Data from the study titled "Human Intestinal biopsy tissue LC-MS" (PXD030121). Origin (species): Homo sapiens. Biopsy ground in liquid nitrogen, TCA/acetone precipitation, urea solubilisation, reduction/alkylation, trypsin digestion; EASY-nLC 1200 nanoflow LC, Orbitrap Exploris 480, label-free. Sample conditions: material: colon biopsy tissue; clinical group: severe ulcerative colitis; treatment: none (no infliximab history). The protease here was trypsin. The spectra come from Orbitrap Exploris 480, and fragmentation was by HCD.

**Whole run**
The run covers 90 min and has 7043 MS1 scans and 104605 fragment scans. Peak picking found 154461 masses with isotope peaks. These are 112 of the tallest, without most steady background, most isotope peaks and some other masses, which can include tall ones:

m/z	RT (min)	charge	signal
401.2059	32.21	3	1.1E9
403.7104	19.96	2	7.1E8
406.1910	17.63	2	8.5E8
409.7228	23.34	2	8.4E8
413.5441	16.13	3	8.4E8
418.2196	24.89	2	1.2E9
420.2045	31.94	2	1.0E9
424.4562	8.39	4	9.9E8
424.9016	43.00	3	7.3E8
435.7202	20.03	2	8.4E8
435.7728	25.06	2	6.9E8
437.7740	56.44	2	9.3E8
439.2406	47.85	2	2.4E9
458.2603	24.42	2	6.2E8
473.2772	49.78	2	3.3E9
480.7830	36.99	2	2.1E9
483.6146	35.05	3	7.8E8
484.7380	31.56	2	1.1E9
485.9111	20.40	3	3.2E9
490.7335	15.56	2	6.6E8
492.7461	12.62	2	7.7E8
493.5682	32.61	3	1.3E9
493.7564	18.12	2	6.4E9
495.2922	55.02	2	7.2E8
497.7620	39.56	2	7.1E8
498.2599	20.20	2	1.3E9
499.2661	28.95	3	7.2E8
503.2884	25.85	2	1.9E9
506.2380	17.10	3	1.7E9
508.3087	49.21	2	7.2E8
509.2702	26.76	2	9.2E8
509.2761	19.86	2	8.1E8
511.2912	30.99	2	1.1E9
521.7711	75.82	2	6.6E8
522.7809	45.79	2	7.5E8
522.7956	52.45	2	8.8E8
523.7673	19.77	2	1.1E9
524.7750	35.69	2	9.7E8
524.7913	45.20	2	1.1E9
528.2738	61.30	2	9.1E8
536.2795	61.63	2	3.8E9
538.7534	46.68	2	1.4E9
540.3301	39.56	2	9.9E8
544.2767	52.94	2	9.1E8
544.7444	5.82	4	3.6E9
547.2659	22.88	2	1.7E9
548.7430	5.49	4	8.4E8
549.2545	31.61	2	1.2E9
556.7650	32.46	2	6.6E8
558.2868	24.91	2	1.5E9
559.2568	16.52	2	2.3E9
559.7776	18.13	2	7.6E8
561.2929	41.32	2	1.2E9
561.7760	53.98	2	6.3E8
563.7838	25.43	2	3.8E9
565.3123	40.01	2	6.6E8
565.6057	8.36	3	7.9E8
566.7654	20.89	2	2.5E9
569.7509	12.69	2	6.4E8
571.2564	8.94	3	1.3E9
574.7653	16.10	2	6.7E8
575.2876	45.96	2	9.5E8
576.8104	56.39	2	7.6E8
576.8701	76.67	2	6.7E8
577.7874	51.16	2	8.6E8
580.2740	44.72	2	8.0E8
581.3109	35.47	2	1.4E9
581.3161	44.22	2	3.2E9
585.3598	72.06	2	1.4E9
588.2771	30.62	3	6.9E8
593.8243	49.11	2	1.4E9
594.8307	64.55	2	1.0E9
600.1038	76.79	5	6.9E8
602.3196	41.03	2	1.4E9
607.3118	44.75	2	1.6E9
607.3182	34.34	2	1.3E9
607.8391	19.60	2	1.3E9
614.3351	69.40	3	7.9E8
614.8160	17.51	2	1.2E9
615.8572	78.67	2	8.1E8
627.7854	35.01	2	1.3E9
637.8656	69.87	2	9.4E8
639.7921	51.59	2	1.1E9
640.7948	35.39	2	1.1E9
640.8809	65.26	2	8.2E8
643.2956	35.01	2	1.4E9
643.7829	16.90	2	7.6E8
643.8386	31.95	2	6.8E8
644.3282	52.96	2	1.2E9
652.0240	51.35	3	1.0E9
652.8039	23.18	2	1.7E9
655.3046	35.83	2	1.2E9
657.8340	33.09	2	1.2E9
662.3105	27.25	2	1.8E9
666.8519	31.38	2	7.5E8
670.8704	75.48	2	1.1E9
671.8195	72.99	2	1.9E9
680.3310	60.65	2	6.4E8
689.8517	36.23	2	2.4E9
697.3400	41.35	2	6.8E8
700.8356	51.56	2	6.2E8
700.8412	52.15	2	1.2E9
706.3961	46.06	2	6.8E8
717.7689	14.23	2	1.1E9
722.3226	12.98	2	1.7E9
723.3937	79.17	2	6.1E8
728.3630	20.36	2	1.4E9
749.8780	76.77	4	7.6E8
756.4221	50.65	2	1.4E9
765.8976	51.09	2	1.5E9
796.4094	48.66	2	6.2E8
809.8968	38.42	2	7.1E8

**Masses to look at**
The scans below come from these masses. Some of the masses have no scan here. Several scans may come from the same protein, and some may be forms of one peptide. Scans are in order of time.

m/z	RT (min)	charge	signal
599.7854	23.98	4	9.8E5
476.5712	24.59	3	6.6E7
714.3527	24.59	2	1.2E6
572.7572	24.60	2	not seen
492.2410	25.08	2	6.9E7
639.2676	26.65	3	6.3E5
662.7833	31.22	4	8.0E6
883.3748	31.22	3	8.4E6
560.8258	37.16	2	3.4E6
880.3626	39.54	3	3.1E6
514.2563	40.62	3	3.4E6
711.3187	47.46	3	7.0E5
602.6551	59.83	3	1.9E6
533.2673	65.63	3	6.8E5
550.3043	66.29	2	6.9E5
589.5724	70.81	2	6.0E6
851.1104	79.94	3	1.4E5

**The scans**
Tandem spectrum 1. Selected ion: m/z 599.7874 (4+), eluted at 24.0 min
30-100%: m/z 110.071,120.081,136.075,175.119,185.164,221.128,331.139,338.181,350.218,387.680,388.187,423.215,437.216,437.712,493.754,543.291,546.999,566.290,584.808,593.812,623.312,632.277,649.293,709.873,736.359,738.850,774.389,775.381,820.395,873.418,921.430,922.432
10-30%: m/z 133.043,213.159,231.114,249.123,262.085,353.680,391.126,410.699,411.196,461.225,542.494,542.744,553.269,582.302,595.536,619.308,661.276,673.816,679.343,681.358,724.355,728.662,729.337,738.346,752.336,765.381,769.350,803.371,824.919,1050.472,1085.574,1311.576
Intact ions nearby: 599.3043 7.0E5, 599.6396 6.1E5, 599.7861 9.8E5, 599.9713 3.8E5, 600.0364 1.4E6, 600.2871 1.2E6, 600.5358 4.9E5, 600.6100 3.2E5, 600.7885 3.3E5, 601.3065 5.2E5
Marked peaks: 110.071: imm H, 133.043: imm C(cam), 136.075: imm Y, 175.119: y1, 185.164: a2, 213.159: b2, 262.085: internal TC[Carbamidomethyl], 338.181: y2, 350.218: b3, 353.680: y6(2+), 391.126: internal TC[Carbamidomethyl]E, 410.699: y7(2+), 437.216: b8(2+), 461.225: y8(2+), 493.754: b9(2+), 543.291: b10(2+), 566.290: y4, 584.808: b11-H2O(2+), 593.812: b11(2+), 595.536: p-NH3(4+), 623.312: y5, 679.343: b6, 728.662: y19(3+), 729.337: b13-H2O(2+), 736.359: b7, 738.346: b13(2+), 738.850: b13(2+) 13C, 803.371: y7-NH3, 820.395: y7, 873.418: b8, 921.430: y8, 922.432: y8 13C, 1050.472: y9, 1085.574: b10, 1311.576: y11
Top hit: VLHEAEGHIVTC[Carbamidomethyl]ETNT[Dehydrated]GEVYR - moderate; VLHEAEGHIVTC[Carbamidomethyl]ET[Dehydrated]NTGEVYR - very weak
Protein: Small nuclear ribonucleoprotein Sm D3 (SNRPD3, P62318), if the peptide is right

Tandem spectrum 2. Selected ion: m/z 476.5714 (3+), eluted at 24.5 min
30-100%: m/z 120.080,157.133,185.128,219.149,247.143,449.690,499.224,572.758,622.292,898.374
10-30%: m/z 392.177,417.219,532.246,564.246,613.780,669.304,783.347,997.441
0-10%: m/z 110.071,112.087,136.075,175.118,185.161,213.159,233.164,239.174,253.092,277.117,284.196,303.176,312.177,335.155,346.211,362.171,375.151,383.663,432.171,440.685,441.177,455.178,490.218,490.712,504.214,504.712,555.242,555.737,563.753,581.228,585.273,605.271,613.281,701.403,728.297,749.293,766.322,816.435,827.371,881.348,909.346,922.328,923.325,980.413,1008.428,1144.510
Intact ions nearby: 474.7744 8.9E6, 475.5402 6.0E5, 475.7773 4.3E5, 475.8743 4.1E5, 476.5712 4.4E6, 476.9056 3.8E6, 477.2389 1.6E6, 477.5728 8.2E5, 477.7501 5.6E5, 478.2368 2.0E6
Marked peaks: 110.071: imm H, 112.087: imm R-NH3, 120.080: imm F, 157.133: a2, 175.118: y1, 185.128: b2, 213.159: internal LV, 219.149: internal VF-CO, 247.143: internal VF, 253.092: internal HD, 284.196: b3, 303.176: y2, 335.155: y5(2+), 346.211: internal VFV, 362.171: internal FVD, 383.663: y6-NH3(2+), 392.177: y6(2+), 417.219: y3, 440.685: y7-H2O(2+), 441.177: y7-NH3(2+), 449.690: y7(2+), 490.218: y8-H2O(2+), 490.712: y8-NH3(2+), 499.224: y8(2+), 532.246: y4, 563.753: y9-H2O(2+), 564.246: y9-NH3(2+), 572.758: y9(2+), 613.281: y10-H2O(2+), 613.780: y10-NH3(2+), 622.292: y10(2+), 669.304: y5, 766.322: y6-NH3, 783.347: y6, 881.348: y7-NH3, 898.374: y7, 980.413: y8-NH3, 997.441: y8, 1144.510: y9
Top hit: ALVFVDNHDNQR - very strong
Protein: Pancreatic alpha-amylase (AMY2A, P04746) (or a close relative)

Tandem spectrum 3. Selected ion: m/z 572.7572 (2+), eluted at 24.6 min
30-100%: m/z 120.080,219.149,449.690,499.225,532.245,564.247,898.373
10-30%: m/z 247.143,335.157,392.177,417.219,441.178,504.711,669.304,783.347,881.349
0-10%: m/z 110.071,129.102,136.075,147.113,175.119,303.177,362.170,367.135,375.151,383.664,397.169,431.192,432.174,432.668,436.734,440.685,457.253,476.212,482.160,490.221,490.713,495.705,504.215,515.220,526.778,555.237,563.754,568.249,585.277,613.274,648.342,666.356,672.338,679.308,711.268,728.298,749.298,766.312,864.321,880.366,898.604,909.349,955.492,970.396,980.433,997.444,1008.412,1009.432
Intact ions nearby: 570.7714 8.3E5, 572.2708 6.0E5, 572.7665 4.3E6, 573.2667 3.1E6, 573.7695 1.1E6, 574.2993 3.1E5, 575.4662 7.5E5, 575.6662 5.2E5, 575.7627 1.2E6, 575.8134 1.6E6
Compared with scan 2, the neutral mass is about 283.19 Da lighter. Recurring here: that scan's y5, y5(2+), y6, y6(2+), y7, y7(2+), y8 and y8(2+).
Marked peaks: 110.071: imm H, 120.080: imm F, 175.119: y1, 219.149: a2, 247.143: b2, 303.177: y2, 335.157: y5(2+), 362.170: b3, 367.135: internal DNH, 383.664: y6-NH3(2+), 392.177: y6(2+), 417.219: y3, 440.685: y7-H2O(2+), 441.178: y7-NH3(2+), 449.690: y7(2+), 476.212: b4, 482.160: internal DNHD, 490.221: y8-H2O(2+), 490.713: y8-NH3(2+), 499.225: y8(2+), 515.220: y4-NH3, 532.245: y4, 563.754: p-H2O(2+), 564.247: p-NH3(2+), 585.277: a5, 613.274: b5, 669.304: y5, 711.268: b6-NH3, 728.298: b6, 783.347: y6, 880.366: y7-H2O, 881.349: y7-NH3, 898.373: y7, 970.396: b8, 997.444: y8
Top hit: FVDNHDNQR - very strong
Protein: Pancreatic alpha-amylase (AMY2A, P04746) (or a close relative)

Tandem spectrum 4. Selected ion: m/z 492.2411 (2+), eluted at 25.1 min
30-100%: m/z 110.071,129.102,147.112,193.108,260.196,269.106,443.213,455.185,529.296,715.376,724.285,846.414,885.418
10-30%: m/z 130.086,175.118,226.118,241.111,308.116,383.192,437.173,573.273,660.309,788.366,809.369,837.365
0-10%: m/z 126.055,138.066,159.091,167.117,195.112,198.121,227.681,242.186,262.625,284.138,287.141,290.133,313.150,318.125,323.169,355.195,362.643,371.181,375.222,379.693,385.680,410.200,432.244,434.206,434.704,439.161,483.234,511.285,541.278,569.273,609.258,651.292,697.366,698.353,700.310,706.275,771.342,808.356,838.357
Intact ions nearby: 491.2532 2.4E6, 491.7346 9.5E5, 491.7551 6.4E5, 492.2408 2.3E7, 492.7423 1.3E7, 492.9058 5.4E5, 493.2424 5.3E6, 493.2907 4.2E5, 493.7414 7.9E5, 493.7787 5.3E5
Marked peaks: 110.071: imm H, 129.102: y1-H2O, 130.086: y1-NH3, 147.112: y1, 159.091: imm W, 241.111: a2, 242.186: y2-H2O, 260.196: y2, 269.106: b2, 284.138: internal WP, 290.133: internal MW-CO, 318.125: internal MW, 362.643: b6(2+), 375.222: y3, 383.192: internal PGDI, 432.244: y4, 437.173: b3-H2O, 455.185: b3, 483.234: p-H2O(2+), 511.285: y5-H2O, 529.296: y5, 609.258: b5, 697.366: y6-H2O, 698.353: y6-NH3, 706.275: b6-H2O, 715.376: y6, 724.285: b6, 809.369: a7, 837.365: b7, 846.414: y7
Top hit: HMWPGDIK - very strong
Protein: Pancreatic alpha-amylase (AMY2A, P04746) (or a close relative)

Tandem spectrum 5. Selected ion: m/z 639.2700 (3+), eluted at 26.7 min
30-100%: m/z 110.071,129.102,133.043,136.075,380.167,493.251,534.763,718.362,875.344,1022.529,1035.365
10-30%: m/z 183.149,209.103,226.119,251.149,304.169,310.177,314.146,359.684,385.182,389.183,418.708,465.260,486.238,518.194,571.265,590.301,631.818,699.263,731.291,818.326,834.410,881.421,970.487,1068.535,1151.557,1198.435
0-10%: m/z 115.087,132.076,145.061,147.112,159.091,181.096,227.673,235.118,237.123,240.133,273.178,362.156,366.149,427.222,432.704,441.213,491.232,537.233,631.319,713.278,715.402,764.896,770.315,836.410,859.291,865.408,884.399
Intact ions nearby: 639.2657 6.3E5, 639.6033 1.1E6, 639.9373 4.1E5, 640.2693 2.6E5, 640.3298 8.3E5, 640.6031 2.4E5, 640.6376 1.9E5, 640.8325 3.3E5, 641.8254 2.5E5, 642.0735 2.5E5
Marked peaks: 110.071: imm H, 133.043: imm C(cam), 136.075: imm Y, 145.061: internal GS, 159.091: imm W, 209.103: internal AH, 226.119: internal PQ, 251.149: internal HI, 314.146: y3, 359.684: b6(2+), 362.156: b3-H2O, 366.149: y6(2+), 380.167: b3, 385.182: y4, 389.183: internal PQY, 432.704: b7-NH3(2+), 441.213: b7(2+), 493.251: b4, 518.194: y9(2+), 571.265: y5, 590.301: b5, 713.278: y6-H2O, 718.362: b6, 731.291: y6, 818.326: y7, 875.344: y8, 881.421: b7, 1035.365: y9, 1198.435: y10
Top hit: NQHIPQYC[Carbamidomethyl]GSC[Carbamidomethyl]WAHAS - very strong
Protein: Cathepsin Z (CTSZ, Q9UBR2)

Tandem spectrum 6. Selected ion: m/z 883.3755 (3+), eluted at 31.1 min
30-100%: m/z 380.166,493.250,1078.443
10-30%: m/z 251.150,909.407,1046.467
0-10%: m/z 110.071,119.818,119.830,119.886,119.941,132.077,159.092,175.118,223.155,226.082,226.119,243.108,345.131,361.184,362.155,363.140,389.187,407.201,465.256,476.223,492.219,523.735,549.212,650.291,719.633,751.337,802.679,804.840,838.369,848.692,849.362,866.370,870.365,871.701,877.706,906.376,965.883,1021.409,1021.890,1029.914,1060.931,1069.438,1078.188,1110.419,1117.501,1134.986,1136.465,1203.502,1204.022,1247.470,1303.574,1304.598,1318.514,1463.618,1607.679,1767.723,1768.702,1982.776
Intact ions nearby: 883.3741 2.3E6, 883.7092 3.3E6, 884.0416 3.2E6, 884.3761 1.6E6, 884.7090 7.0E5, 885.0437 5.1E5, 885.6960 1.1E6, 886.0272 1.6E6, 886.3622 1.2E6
Compared with scan 5, the neutral mass is about 732.32 Da heavier. The peaks in common include scan 5's b3 and b4. Shifted by that mass: that scan's y3 to 1046.467 (y10 here), y4 to 1117.501 (y11 here), y5 to 1303.574 (y12 here), y6 to 1463.618 (y13 here), y8 to 1607.679 (y15 here).
Marked peaks: 110.071: imm H, 159.092: imm W, 175.118: y1, 223.155: internal HI-CO, 226.082: b2-NH3, 226.119: internal PQ, 243.108: b2, 251.150: internal HI, 361.184: y3, 362.155: b3-H2O, 363.140: b3-NH3, 380.166: b3, 465.256: a4, 476.223: b4-NH3, 492.219: y4, 493.250: b4, 523.735: y10(2+), 549.212: internal PQYC[Carbamidomethyl], 650.291: y6, 751.337: y7, 802.679: y21(3+), 838.369: y8, 870.365: b14(2+), 877.706: p-NH3(3+), 909.407: y9, 965.883: y17(2+), 1021.409: y18-NH3(2+), 1029.914: y18(2+), 1046.467: y10, 1069.438: y19-H2O(2+), 1078.443: y19(2+), 1117.501: y11, 1134.986: y20(2+), 1203.502: y21(2+), 1303.574: y12, 1463.618: y13, 1607.679: y15
Top hit: NQHIPQYC[Carbamidomethyl]GSC[Carbamidomethyl]WAHASTSAMADR - very strong
Protein: Cathepsin Z (CTSZ, Q9UBR2)

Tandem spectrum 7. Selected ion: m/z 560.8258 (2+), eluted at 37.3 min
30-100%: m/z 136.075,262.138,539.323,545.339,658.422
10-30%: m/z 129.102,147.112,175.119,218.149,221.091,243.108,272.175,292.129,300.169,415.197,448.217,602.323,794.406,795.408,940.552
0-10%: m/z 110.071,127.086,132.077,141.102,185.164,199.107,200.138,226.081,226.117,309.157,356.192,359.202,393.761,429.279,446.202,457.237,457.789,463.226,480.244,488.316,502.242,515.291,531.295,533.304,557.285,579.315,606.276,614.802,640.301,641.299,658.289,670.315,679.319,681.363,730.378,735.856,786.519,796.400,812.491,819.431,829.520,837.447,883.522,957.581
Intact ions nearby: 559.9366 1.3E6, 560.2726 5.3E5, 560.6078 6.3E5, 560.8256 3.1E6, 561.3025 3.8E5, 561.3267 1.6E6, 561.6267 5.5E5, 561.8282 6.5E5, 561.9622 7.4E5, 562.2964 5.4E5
Marked peaks: 136.075: imm Y, 175.119: y1, 221.091: b2, 292.129: b3, 446.202: b4-NH3, 463.226: b4, 488.316: y4, 545.339: y5, 658.422: y6, 812.491: y7-NH3, 829.520: y7, 883.522: y8-NH3, 940.552: y9-NH3, 957.581: y9
Top hit: YGAK[Carbamyl]LGTVIR - strong
Protein: Pancreatic alpha-amylase (AMY2A, P04746) (or a close relative)

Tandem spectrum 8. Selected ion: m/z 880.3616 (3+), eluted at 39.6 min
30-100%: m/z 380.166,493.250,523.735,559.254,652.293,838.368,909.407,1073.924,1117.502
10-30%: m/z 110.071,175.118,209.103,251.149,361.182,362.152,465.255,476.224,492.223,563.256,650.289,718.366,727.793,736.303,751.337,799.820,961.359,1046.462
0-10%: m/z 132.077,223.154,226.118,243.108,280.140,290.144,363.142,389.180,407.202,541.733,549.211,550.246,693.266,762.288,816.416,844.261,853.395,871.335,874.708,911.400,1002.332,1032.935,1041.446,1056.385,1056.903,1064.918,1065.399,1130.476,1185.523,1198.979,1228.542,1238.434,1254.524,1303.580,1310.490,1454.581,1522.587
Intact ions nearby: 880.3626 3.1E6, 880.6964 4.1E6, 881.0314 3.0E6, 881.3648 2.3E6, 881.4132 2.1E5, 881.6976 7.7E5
Compared with scan 6, the neutral mass is about 9.04 Da lighter. The peaks in common include that scan's y6, y7, y8, y9, y10, y10(2+), y11 and y12. Moved by the same mass, divided by the ion's charge: scan 6's y13 to 1454.581, y17(2+) to 961.359, y19(2+) to 1073.924, y21(2+) to 1198.979.
Marked peaks: 110.071: imm H, 175.118: y1, 209.103: internal AH, 223.154: internal HI-CO, 226.118: internal PQ, 243.108: b2, 251.149: internal HI, 280.140: internal AHA, 290.144: y2, 361.182: y3, 362.152: b3-H2O, 363.142: b3-NH3, 380.166: b3, 389.180: internal PQY, 465.255: a4, 476.224: b4-NH3, 492.223: y4, 493.250: b4, 523.735: y10(2+), 549.211: internal PQYC[Carbamidomethyl], 550.246: y11-H2O(2+), 559.254: y11(2+), 563.256: y5, 650.289: y6, 652.293: y12(2+), 693.266: internal PQYC[Carbamidomethyl]GS, 718.366: b6, 727.793: y13(2+), 751.337: y7, 799.820: y15(2+), 838.368: y8, 909.407: y9, 961.359: y17(2+), 1041.446: b8, 1046.462: y10, 1064.918: y19-H2O(2+), 1065.399: y19-NH3(2+), 1073.924: y19(2+), 1117.502: y11, 1198.979: y21(2+), 1303.580: y12, 1454.581: y13, 1522.587: b12
Top hit: NQHIPQYC[Carbamidomethyl]GSC[Trioxidation]WAHASTSAMADR - strong
Protein: Cathepsin Z (CTSZ, Q9UBR2)

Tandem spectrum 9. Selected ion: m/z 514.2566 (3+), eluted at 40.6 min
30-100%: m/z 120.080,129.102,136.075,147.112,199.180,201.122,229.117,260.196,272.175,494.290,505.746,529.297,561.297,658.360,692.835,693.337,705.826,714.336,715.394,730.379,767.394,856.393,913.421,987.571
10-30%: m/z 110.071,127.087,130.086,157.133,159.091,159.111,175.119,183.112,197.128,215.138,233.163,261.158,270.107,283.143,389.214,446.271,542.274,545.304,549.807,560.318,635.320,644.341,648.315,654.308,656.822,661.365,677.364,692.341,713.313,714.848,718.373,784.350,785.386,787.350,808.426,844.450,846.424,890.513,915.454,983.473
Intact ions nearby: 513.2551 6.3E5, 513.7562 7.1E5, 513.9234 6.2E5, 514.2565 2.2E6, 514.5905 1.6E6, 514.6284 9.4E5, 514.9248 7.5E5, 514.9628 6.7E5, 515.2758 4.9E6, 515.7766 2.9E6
Marked peaks: 110.071: imm H, 129.102: y1-H2O, 130.086: y1-NH3, 147.112: y1, 159.091: imm W, 201.122: a2, 229.117: b2, 260.196: y2, 270.107: internal PGD, 529.297: y5, 648.315: y11-NH3(2+), 656.822: y11(2+), 705.826: y12-NH3(2+), 714.336: y12(2+), 983.473: y8
Top hit: LDASK[Carbamyl]HMWPGDIK - weak; IDASK[Carbamyl]HMWPGDIK - weak
Protein: Pancreatic alpha-amylase (AMY2A, P04746) (or a close relative)

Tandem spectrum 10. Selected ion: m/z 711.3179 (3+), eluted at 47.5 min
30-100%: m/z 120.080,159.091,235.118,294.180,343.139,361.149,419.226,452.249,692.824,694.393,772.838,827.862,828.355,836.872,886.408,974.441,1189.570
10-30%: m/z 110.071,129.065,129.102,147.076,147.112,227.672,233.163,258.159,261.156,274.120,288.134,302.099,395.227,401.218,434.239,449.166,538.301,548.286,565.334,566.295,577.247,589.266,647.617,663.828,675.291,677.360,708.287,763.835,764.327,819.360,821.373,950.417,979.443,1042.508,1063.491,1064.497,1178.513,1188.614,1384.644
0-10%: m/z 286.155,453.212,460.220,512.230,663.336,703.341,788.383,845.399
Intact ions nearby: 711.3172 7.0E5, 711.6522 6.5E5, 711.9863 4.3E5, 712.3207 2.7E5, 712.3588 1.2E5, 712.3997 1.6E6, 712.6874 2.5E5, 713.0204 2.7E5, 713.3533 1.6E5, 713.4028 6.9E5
Marked peaks: 110.071: imm H, 147.076: a2, 159.091: imm W, 258.159: internal WV-CO, 274.120: internal SW, 286.155: internal WV, 343.139: b3-H2O, 361.149: b3, 460.220: b4, 577.247: y4, 677.360: internal PSHLEL, 692.824: y11(2+), 708.287: y5, 763.835: y12-H2O(2+), 764.327: y12-NH3(2+), 772.838: y12(2+), 821.373: y6, 827.862: y13-H2O(2+), 828.355: y13-NH3(2+), 836.872: y13(2+), 886.408: y14(2+), 950.417: y7, 979.443: y15(2+), 1063.491: y8, 1064.497: y8 13C, 1384.644: y11
Top hit: SSWVQC[Carbamidomethyl]PSHLELMNQC[Carbamidomethyl]R - very strong
Protein: Tripeptidyl-peptidase 2 (TPP2, P29144)

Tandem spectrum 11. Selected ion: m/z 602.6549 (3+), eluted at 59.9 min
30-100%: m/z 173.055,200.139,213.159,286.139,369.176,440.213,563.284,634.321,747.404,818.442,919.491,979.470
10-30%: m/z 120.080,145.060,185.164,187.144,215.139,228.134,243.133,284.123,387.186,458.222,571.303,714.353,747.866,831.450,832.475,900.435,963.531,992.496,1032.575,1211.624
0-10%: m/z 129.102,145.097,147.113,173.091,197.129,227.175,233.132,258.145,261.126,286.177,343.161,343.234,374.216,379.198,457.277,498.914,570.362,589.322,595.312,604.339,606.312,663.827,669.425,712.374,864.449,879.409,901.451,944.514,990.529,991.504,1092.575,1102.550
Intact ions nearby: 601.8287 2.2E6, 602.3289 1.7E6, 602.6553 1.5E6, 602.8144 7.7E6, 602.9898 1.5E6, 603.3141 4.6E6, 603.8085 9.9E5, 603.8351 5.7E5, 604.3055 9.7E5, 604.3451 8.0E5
Marked peaks: 185.164: a2, 213.159: b2, 498.914: y13(3+), 606.312: y10(2+), 663.827: y11(2+), 714.353: y6, 747.866: y13(2+), 900.435: y7, 1211.624: y10
Top hit: VIVPADPTLWSTDHVR - strong
Protein: Transcriptional regulator ERG (ERG, P11308)

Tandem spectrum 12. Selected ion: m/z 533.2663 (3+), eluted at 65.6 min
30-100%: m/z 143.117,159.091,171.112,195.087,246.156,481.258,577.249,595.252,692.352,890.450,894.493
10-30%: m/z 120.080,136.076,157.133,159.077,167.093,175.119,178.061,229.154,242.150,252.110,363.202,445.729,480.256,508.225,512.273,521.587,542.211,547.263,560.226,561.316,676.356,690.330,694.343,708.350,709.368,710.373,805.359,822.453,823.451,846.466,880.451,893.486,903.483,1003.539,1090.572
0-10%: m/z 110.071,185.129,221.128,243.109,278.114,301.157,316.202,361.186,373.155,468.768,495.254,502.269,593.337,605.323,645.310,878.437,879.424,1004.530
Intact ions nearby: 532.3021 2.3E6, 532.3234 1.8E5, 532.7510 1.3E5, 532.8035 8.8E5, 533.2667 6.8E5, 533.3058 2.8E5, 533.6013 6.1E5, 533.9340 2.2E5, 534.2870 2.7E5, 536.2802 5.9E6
Marked peaks: 110.071: imm H, 120.080: imm F, 159.077: internal AS, 159.091: imm W, 167.093: a2, 175.119: y1, 195.087: b2, 243.109: internal GAGG, 246.156: y2, 252.110: b3, 361.186: y3, 445.729: y7(2+), 502.269: y8(2+), 508.225: b7, 547.263: y4, 577.249: b8-H2O, 595.252: b8, 690.330: b9-H2O, 694.343: y5, 708.350: b9, 890.450: y7, 1003.539: y8, 1090.572: y9
Top hit: GHGAGGASILT[Dehydrated]FWDAR - strong
Protein: Pancreatic alpha-amylase (AMY2A, P04746) (or a close relative)

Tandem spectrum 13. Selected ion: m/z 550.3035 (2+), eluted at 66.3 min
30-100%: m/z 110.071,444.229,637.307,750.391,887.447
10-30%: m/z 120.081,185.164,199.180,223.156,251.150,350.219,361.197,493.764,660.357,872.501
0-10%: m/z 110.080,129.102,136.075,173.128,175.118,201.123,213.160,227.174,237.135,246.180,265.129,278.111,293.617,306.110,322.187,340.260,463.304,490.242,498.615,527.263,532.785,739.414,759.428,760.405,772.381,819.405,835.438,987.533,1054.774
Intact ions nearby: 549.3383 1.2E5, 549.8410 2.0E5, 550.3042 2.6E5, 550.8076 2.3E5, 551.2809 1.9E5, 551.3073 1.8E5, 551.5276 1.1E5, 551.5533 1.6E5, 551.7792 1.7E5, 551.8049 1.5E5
Marked peaks: 110.071: imm H, 120.081: imm F, 175.118: y1, 185.164: a2, 213.160: b2, 223.156: internal HL-CO, 237.135: internal VH, 251.150: internal HL, 350.219: b3, 361.197: y2, 444.229: y6(2+), 463.304: b4, 490.242: y3, 493.764: y7(2+), 527.263: internal HLFE, 637.307: y4, 739.414: b6, 750.391: y5, 887.447: y6
Top hit: IVHLFEWR - very strong
Protein: Pancreatic alpha-amylase (AMY2A, P04746) (or a close relative)

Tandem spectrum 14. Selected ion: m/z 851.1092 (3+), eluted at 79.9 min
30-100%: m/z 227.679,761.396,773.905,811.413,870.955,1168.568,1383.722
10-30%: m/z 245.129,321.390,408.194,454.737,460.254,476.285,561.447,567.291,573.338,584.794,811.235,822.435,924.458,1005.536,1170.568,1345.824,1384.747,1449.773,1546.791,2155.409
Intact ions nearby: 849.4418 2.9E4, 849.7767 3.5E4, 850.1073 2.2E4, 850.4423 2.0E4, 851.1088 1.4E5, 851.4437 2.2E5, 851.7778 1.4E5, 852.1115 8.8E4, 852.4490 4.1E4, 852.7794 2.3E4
Marked peaks: 245.129: y4-NH3(2+), 408.194: internal PFY, 454.737: b8(2+), 460.254: internal PPPPA, 476.285: internal PPPAL, 567.291: b5, 573.338: internal PPPPAL, 584.794: y10(2+), 761.396: y7, 773.905: y14(2+), 811.413: b7, 822.435: y15(2+), 870.955: y16(2+), 924.458: y8, 1168.568: y10, 1383.722: b13, 1449.773: y13, 1546.791: y14
Top hit: QSHTLPFPPPPALPFYPASAYPR - strong
Protein: Constitutive coactivator of PPAR-gamma-like protein 1 (FAM120A, Q9NZB2)

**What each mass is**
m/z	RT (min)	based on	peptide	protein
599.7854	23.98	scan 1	VLHEAEGHIVTC[Carbamidomethyl]ETNT[Dehydrated]GEVYR (uncertain)	SNRPD3, if the peptide is right
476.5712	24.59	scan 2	ALVFVDNHDNQR	AMY2A (or a close relative)
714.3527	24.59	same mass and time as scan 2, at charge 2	ALVFVDNHDNQR	AMY2A (or a close relative)
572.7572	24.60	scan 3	FVDNHDNQR	AMY2A (or a close relative)
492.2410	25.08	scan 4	HMWPGDIK	AMY2A (or a close relative)
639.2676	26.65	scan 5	NQHIPQYC[Carbamidomethyl]GSC[Carbamidomethyl]WAHAS	CTSZ
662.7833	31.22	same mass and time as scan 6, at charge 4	NQHIPQYC[Carbamidomethyl]GSC[Carbamidomethyl]WAHASTSAMADR	CTSZ
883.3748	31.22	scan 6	NQHIPQYC[Carbamidomethyl]GSC[Carbamidomethyl]WAHASTSAMADR	CTSZ
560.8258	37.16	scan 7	YGAK[Carbamyl]LGTVIR	AMY2A (or a close relative)
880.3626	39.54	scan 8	NQHIPQYC[Carbamidomethyl]GSC[Trioxidation]WAHASTSAMADR	CTSZ
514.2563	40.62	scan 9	LDASK[Carbamyl]HMWPGDIK (I or L uncertain)	AMY2A (or a close relative)
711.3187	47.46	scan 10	SSWVQC[Carbamidomethyl]PSHLELMNQC[Carbamidomethyl]R	TPP2
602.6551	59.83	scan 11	VIVPADPTLWSTDHVR	ERG
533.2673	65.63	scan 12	GHGAGGASILT[Dehydrated]FWDAR	AMY2A (or a close relative)
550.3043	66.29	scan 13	IVHLFEWR	AMY2A (or a close relative)
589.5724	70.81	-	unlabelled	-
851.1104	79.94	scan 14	QSHTLPFPPPPALPFYPASAYPR	FAM120A

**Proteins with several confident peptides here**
- Scans 2, 3, 4, 7, 9, 12 and 13: 7 peptides of Pancreatic alpha-amylase (AMY2A, P04746). These scans cover residues 28-35, 211-223, 273-282 and 307-334 of its 511 residues. Each could also come from a close relative.
- Scans 5, 6 and 8: 2 peptides of Cathepsin Z (CTSZ, Q9UBR2). These scans cover residues 82-104 of its 303 residues.